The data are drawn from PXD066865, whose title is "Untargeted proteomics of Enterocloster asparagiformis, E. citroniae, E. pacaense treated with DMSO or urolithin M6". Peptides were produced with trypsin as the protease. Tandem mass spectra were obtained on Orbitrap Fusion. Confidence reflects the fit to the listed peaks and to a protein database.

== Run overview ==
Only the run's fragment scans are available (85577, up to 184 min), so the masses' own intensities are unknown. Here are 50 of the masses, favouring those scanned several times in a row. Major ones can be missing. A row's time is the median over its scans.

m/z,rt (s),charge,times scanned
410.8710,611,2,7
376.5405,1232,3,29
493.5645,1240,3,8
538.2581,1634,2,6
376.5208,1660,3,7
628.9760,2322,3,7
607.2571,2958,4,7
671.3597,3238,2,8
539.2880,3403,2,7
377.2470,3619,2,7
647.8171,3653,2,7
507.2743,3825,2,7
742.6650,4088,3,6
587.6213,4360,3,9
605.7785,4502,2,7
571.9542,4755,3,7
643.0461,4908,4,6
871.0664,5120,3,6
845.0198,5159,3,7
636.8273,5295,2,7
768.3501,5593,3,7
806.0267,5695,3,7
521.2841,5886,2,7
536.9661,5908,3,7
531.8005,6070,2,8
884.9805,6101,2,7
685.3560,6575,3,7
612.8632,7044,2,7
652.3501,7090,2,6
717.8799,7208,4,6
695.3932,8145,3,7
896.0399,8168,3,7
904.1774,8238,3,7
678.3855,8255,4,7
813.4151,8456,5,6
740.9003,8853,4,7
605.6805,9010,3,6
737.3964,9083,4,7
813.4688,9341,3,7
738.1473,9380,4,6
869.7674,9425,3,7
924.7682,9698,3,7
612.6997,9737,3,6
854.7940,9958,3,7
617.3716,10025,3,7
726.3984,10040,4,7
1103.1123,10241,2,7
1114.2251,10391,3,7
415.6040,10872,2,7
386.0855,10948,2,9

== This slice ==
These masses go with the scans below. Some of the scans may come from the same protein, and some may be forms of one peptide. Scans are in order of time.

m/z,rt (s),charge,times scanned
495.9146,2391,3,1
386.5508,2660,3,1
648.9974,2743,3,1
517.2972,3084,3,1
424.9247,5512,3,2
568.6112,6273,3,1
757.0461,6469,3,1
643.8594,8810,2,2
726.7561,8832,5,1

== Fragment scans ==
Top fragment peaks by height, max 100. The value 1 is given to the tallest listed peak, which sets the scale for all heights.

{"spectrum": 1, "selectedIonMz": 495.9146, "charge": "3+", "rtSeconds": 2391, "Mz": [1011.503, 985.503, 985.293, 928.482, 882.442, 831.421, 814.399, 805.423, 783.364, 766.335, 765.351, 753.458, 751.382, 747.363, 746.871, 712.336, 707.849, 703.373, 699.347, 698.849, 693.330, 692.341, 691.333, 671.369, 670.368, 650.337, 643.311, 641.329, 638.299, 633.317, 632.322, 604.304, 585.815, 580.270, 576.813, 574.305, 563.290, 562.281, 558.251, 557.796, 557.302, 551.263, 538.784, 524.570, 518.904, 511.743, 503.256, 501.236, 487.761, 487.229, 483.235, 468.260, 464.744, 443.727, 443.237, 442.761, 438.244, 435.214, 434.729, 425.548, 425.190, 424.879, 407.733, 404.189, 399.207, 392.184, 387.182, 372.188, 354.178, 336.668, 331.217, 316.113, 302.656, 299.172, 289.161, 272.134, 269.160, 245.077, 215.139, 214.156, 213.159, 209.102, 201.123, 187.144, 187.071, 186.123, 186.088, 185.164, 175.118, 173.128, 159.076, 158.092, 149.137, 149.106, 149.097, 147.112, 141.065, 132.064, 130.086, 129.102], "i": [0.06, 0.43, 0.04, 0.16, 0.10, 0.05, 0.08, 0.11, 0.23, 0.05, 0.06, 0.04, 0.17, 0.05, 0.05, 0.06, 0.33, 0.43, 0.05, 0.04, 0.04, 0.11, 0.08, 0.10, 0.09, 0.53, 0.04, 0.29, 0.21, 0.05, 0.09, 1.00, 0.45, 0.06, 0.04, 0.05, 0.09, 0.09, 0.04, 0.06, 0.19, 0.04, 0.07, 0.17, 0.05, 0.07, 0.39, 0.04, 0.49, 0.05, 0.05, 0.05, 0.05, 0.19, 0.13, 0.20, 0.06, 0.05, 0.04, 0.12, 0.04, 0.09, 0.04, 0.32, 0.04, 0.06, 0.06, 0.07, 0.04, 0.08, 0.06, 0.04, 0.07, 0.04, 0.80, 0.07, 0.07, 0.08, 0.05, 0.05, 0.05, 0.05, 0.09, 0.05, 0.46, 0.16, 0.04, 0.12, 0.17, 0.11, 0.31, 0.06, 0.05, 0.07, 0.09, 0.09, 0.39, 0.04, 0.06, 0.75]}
Rank 1: ADEGKGPQVTVDNR
Confidence: secure, 99%
Source protein: Phosphohexomutase (manA, C0D4Q1, [Clostridium] asparagiforme)
Fragment ions:
y1 175.118
y2 289.161
y3 404.189
y4 503.256
y5 604.304
y5^2+ 302.656
y6 703.373
y7 831.421
y8 928.482
y8^2+ 464.744
y9 985.503
y10^2+ 557.302
y11^2+ 585.815
y12^2+ 650.337
y13^2+ 707.849
b2 187.071
b3 316.113
b6 558.251
b8 783.364
b8^2+ 392.184
y1-NH3 158.092
y2-NH3 272.134
y7-NH3 814.399
y11-H2O^2+ 576.813
y12-H2O^2+ 641.329
y13-H2O^2+ 698.849
b8-H2O 765.351
b8-NH3 766.335
b10-H2O^2+ 483.235
a2 159.076
int. VT-CO 173.128
int. GK 186.123
int. VT 201.123
int. DE 245.077
int. EGKG 372.188
y13-H2O^2+ 13C 699.347

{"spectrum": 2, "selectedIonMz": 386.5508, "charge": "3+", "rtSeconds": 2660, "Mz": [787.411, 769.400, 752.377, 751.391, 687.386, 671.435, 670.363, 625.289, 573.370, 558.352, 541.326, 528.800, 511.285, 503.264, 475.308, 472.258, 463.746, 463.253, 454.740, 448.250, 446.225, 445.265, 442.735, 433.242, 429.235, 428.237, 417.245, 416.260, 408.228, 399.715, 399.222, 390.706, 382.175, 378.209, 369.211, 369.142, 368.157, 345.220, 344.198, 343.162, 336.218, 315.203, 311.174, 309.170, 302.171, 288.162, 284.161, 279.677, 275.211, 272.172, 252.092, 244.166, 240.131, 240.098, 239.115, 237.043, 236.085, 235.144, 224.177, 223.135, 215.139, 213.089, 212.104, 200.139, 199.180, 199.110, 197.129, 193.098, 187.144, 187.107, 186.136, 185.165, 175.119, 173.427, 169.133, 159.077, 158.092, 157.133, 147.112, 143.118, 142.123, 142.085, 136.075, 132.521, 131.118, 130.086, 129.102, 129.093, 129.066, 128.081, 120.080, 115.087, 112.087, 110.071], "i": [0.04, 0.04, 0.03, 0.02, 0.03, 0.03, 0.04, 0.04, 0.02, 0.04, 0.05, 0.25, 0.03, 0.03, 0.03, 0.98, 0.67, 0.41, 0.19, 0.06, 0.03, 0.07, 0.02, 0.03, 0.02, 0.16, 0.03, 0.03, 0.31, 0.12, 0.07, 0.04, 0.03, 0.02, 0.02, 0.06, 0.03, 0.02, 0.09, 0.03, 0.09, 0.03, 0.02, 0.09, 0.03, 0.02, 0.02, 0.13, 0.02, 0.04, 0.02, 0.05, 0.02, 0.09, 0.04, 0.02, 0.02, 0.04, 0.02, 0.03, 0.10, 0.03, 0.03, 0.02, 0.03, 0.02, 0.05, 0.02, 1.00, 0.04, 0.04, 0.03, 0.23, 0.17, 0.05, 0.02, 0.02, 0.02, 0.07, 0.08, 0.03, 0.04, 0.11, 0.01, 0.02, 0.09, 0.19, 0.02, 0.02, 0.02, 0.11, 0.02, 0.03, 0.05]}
Rank 1: TLQQEIGGRR
Confidence: secure, 99%
Source protein: XdhC family protein (WMQ36_26120, A0ABV1DDK5, Enterocloster hominis)
Fragment ions:
y1 175.119
y4 445.265
y4^2+ 223.135
y5 558.352
y5^2+ 279.677
y6 687.386
y6^2+ 344.198
y7^2+ 408.228
y8^2+ 472.258
y9^2+ 528.800
b2 215.139
y1-NH3 158.092
y4-NH3 428.237
y5-NH3 541.326
y6-NH3 670.363
y7-H2O^2+ 399.222
y7-NH3^2+ 399.715
y8-H2O^2+ 463.253
y8-NH3^2+ 463.746
b2-H2O 197.129
a2 187.144
a3 315.203
imm(R-NH3) 112.087

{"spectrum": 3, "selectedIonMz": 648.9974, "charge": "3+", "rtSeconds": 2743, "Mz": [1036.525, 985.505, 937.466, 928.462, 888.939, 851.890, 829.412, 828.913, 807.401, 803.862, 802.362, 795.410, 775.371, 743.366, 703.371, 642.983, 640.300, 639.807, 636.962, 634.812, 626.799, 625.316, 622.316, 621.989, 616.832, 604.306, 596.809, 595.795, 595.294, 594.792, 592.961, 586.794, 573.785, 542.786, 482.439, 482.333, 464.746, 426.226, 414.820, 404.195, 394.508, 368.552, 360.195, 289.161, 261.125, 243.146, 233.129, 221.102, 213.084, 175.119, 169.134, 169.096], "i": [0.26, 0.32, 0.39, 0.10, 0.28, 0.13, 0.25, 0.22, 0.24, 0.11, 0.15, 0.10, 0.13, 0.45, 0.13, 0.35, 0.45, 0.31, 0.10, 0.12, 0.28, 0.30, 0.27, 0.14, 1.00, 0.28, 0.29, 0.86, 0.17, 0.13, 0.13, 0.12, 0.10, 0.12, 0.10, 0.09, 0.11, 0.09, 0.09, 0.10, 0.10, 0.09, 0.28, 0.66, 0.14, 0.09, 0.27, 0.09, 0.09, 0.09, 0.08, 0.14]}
Relative to scan 1, the neutral mass is about 459.25 Da heavier. Recurring here: that scan's y1, y2, y3, y5, y6, y8^2+ and y9. Moved by the same mass, divided by the ion's charge: that scan's b3 to 775.371 (b7 here), y13^2+ to 937.466 (y17^2+ here).
Rank 1: APYKADEGKGPQVTVDNR
Confidence: secure, 99%
Source protein: Phosphohexomutase (manA, C0D4Q1, [Clostridium] asparagiforme)
Fragment ions:
y1 175.119
y2 289.161
y3 404.195
y5 604.306
y6 703.371
y8^2+ 464.746
y9 985.505
y14^2+ 743.366
y15^2+ 807.401
y16^2+ 888.939
y16^3+ 592.961
y17^2+ 937.466
y17^3+ 625.316
b2 169.096
b7 775.371
b16^2+ 828.913
y17-H2O^2+ 928.462
prec-H2O^3+ 642.983
int. GKG 243.146
b16^2+ 13C 829.412

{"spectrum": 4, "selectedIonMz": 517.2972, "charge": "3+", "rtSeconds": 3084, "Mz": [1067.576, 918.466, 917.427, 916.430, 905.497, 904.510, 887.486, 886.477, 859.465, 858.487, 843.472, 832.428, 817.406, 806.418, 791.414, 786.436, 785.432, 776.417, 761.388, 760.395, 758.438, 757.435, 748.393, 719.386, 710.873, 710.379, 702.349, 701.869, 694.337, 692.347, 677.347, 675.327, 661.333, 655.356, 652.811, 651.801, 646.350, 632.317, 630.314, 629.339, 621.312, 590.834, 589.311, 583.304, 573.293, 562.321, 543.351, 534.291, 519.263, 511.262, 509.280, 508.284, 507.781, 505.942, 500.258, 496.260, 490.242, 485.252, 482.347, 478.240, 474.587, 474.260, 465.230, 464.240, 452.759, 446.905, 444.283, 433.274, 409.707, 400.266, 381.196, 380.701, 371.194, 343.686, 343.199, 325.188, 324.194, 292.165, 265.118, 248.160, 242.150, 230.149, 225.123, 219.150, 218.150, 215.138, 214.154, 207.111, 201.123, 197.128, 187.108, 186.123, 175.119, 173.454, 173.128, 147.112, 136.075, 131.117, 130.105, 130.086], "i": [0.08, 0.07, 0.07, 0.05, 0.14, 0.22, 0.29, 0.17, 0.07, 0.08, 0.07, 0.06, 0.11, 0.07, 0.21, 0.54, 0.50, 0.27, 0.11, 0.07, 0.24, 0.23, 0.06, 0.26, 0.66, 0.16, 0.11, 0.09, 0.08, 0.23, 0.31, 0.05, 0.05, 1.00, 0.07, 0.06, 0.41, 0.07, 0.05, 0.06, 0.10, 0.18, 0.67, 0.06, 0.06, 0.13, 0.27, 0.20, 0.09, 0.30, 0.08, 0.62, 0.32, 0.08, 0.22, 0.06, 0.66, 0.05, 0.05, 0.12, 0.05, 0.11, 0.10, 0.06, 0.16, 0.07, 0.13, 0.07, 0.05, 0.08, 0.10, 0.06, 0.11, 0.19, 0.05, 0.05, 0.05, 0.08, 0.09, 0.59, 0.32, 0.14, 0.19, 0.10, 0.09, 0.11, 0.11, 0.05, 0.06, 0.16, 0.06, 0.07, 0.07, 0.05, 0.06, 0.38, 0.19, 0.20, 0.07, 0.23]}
Rank 1: no peptide assigned
A peptide near this m/z would explain some peaks: LQELYKVDESKAK, charge 3, m/z 517.62; its peaks: y1 147.112, y2 218.150, b2 242.150, b3 371.194, y4 433.274, y5 562.321, y6 677.347, y7 776.417, y8 904.510, y9 1067.576

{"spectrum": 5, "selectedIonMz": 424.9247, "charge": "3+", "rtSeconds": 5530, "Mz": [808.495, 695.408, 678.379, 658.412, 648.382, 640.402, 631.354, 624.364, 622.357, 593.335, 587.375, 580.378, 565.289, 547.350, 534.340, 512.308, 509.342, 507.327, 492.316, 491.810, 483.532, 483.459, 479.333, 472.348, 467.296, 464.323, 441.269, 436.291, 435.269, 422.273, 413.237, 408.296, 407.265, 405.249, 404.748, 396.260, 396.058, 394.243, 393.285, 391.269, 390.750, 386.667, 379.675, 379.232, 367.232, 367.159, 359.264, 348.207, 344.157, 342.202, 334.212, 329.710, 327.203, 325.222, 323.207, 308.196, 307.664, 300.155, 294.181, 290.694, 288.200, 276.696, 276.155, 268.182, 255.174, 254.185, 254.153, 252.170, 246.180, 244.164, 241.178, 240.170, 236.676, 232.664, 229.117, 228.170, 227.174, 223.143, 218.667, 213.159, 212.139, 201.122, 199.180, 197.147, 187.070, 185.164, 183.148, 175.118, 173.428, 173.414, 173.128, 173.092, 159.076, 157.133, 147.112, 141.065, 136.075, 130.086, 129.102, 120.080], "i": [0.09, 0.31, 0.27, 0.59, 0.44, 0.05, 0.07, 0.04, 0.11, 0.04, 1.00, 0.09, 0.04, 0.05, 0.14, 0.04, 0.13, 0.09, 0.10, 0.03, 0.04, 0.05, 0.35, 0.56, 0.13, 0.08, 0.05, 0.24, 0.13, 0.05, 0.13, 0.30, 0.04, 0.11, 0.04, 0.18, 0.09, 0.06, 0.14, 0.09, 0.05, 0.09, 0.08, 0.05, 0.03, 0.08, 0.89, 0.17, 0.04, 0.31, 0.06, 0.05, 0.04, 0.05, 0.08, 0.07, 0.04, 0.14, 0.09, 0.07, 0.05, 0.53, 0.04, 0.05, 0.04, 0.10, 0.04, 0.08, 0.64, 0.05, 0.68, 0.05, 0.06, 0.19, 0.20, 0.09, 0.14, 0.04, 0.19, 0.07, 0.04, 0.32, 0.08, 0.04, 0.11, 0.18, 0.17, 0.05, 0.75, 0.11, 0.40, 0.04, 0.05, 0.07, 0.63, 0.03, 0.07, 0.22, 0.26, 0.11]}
Rank 1: unknown

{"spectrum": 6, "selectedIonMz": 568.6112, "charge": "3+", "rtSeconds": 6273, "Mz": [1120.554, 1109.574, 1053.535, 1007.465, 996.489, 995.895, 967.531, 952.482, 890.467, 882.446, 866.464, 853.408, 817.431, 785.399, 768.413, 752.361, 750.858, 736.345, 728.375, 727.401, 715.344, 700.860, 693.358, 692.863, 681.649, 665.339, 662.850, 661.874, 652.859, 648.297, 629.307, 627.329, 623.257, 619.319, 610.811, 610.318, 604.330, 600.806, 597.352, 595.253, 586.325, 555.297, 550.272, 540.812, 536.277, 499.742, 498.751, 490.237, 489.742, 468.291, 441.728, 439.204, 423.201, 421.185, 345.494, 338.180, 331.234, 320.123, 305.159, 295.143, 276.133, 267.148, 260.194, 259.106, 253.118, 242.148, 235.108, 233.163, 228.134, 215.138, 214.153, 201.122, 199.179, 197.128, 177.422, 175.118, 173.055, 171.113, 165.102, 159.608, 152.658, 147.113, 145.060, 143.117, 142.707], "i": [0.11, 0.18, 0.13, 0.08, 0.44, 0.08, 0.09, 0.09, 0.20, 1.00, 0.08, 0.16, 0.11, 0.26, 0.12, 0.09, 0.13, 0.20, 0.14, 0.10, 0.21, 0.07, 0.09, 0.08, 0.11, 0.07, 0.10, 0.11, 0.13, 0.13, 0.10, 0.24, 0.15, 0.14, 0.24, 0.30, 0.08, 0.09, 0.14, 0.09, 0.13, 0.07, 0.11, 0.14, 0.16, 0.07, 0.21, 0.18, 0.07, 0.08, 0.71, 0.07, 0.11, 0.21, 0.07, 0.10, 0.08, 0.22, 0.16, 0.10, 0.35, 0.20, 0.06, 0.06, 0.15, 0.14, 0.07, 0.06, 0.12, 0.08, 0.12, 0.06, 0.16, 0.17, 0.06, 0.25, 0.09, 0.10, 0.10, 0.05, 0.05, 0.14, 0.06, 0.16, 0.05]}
Rank 1: GDFFQINPGC[+58.0055]VHAIK
Confidence: probable, 90%
Source protein: Phosphohexomutase (manA, C0D4Q1, [Clostridium] asparagiforme)
Fragment ions:
y1 147.113
y2 260.194
y3 331.234
y4 468.291
y6 728.375
y7 785.399
y8 882.446
y8^2+ 441.728
y9 996.489
y9^2+ 498.751
y10 1109.574
y10^2+ 555.297
y11^2+ 619.319
y12^2+ 692.863
b2 173.055
b3 320.123
b5 595.253
y9-NH3^2+ 490.237
y11-NH3^2+ 610.811
a2 145.060
int. FFQ 423.201
int. PGC[+58.0055]VHA 623.257

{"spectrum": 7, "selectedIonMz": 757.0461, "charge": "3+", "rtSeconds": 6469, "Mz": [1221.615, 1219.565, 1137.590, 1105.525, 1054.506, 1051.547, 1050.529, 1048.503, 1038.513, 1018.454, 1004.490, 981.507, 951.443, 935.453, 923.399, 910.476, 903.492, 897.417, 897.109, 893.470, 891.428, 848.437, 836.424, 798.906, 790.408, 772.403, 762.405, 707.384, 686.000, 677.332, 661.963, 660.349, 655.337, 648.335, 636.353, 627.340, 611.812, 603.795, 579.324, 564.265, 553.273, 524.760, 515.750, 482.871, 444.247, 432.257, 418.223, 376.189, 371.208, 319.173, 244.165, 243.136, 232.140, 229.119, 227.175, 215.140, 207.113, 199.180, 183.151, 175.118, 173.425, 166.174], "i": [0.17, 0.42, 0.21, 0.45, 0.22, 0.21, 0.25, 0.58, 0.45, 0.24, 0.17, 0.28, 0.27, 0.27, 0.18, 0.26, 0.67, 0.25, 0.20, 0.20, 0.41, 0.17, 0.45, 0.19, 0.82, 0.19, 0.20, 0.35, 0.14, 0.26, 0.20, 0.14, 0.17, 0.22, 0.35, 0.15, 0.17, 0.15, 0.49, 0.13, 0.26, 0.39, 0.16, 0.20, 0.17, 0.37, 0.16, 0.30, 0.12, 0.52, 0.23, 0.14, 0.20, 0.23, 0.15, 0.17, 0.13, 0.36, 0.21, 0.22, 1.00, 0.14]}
Rank 1: AAAGKDYIIFNGPDEQFISGR
Confidence: secure, 99%
Source protein: N-acetylneuraminate lyase (GPL26_09655, A0AA41FEX7, Enterocloster citroniae)
Fragment ions:
y1 175.118
y2 232.140
y3 319.173
y4 432.257
y5 579.324
y6 707.384
y7 836.424
y8 951.443
y9 1048.503
y9^2+ 524.760
y10 1105.525
y10^2+ 553.273
y11 1219.565
b7 677.332
b8 790.408
b9 903.492
b12 1221.615
y9-H2O^2+ 515.750
b8-H2O 772.403
int. II-CO 199.180
int. II 227.175

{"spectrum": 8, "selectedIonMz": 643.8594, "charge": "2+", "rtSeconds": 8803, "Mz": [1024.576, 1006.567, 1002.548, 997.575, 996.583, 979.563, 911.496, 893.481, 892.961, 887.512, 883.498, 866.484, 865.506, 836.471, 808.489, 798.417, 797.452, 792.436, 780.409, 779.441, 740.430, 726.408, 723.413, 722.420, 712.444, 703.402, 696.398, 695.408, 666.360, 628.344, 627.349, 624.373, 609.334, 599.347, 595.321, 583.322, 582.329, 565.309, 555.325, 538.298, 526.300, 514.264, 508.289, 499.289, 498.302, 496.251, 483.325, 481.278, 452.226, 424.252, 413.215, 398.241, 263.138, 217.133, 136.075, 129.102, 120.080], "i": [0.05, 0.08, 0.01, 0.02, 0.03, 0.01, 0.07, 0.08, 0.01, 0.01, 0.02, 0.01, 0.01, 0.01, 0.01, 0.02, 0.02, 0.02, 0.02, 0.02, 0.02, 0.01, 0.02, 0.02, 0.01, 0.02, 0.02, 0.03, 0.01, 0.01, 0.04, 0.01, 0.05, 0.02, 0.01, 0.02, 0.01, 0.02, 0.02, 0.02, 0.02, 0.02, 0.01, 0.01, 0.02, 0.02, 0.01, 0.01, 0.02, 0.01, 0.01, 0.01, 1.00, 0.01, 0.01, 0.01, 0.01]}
Rank 1: LTGGLGGALGGGLPF
Confidence: probable, 90%
Source protein: Nucleoid-associated protein ABID13_003632 (ABID13_003632, A0A3E2V8X5, Enterocloster citroniae)
Fragment ions:
y2 263.138
b6 499.289
b8 627.349
b9 740.430
b10 797.452
b12 911.496
b13 1024.576
b5-H2O 424.252
b6-H2O 481.278
b7-H2O 538.298
b8-H2O 609.334
b9-H2O 722.420
b10-H2O 779.441
b11-H2O 836.471
b12-H2O 893.481
b13-H2O 1006.567
a12 883.498
a13 996.583
imm(F) 120.080

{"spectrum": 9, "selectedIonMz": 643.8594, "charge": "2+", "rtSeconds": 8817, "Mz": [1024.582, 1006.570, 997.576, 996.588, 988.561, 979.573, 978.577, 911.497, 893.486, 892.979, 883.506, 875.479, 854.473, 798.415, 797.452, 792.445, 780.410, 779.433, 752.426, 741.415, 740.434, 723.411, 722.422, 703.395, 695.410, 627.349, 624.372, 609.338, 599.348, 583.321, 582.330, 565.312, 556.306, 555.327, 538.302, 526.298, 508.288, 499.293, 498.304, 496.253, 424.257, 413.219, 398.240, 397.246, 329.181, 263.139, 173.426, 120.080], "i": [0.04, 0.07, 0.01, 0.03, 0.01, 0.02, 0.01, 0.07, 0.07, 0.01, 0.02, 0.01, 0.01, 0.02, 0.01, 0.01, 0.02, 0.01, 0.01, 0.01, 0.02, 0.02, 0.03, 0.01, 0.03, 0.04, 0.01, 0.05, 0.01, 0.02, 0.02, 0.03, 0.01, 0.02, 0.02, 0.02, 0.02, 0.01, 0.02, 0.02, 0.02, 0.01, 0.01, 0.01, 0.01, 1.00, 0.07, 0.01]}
The same precursor as scan 8 and at about the same time. Recurring here: that scan's b6, b8, b9, b10, b12, b13 and y2.
Rank 1: LTGGLGGALGGGLPF
Confidence: secure, 99%
Source protein: Nucleoid-associated protein ABID13_003632 (ABID13_003632, A0A3E2V8X5, Enterocloster citroniae)
Fragment ions:
y2 263.139
b4 329.181
b6 499.293
b7 556.306
b8 627.349
b9 740.434
b10 797.452
b11 854.473
b12 911.497
b13 1024.582
b5-H2O 424.257
b7-H2O 538.302
b8-H2O 609.338
b9-H2O 722.422
b10-H2O 779.433
b12-H2O 893.486
b13-H2O 1006.570
a8 599.348
a12 883.506
a13 996.588
imm(F) 120.080

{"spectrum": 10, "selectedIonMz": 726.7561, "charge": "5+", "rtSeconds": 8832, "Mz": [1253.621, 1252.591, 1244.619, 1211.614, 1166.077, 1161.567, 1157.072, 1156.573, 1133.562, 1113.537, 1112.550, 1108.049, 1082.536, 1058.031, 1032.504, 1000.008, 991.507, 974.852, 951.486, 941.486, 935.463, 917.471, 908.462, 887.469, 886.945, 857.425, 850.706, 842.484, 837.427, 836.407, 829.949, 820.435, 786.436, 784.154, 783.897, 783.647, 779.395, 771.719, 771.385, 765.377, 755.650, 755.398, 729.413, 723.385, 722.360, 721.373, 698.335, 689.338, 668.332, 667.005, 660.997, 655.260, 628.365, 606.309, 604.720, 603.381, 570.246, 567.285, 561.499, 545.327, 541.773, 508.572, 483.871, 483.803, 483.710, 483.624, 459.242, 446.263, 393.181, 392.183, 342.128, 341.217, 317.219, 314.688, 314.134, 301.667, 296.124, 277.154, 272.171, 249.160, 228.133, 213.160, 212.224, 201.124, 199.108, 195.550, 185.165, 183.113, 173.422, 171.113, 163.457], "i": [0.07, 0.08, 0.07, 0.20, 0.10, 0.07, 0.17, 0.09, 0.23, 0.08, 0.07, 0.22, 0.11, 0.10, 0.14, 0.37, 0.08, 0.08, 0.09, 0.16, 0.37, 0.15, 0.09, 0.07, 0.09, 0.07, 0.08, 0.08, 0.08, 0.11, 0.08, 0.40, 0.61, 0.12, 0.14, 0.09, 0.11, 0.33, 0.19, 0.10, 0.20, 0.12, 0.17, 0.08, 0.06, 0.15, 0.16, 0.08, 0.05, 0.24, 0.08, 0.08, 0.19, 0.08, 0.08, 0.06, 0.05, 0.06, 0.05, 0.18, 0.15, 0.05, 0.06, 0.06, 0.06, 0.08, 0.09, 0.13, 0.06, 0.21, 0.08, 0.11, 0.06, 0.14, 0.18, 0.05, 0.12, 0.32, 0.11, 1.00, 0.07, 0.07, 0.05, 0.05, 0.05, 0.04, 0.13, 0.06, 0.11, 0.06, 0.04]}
Rank 1: unknown

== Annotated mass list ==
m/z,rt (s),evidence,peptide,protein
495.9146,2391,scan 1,ADEGKGPQVTVDNR,manA
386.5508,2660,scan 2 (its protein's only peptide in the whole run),TLQQEIGGRR,XdhC family protein (A0ABV1DDK5) (rests on one peptide)
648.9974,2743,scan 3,APYKADEGKGPQVTVDNR,manA
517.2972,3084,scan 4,unknown,-
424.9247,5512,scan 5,unknown,-
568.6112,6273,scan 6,GDFFQINPGC[+58.0055]VHAIK,manA
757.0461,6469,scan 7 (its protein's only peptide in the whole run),AAAGKDYIIFNGPDEQFISGR,N-acetylneuraminate lyase (A0AA41FEX7) (rests on one peptide)
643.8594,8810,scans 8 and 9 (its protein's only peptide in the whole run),LTGGLGGALGGGLPF,Nucleoid-associated protein ABID13_003632 (A0A3E2V8X5) (rests on one peptide)
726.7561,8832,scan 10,unknown,-

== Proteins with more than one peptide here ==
- Scans 1, 3 and 6: 3 peptides of Phosphohexomutase (manA, C0D4Q1, [Clostridium] asparagiforme). These scans cover residues 162-176 and 219-236 of its 315 residues.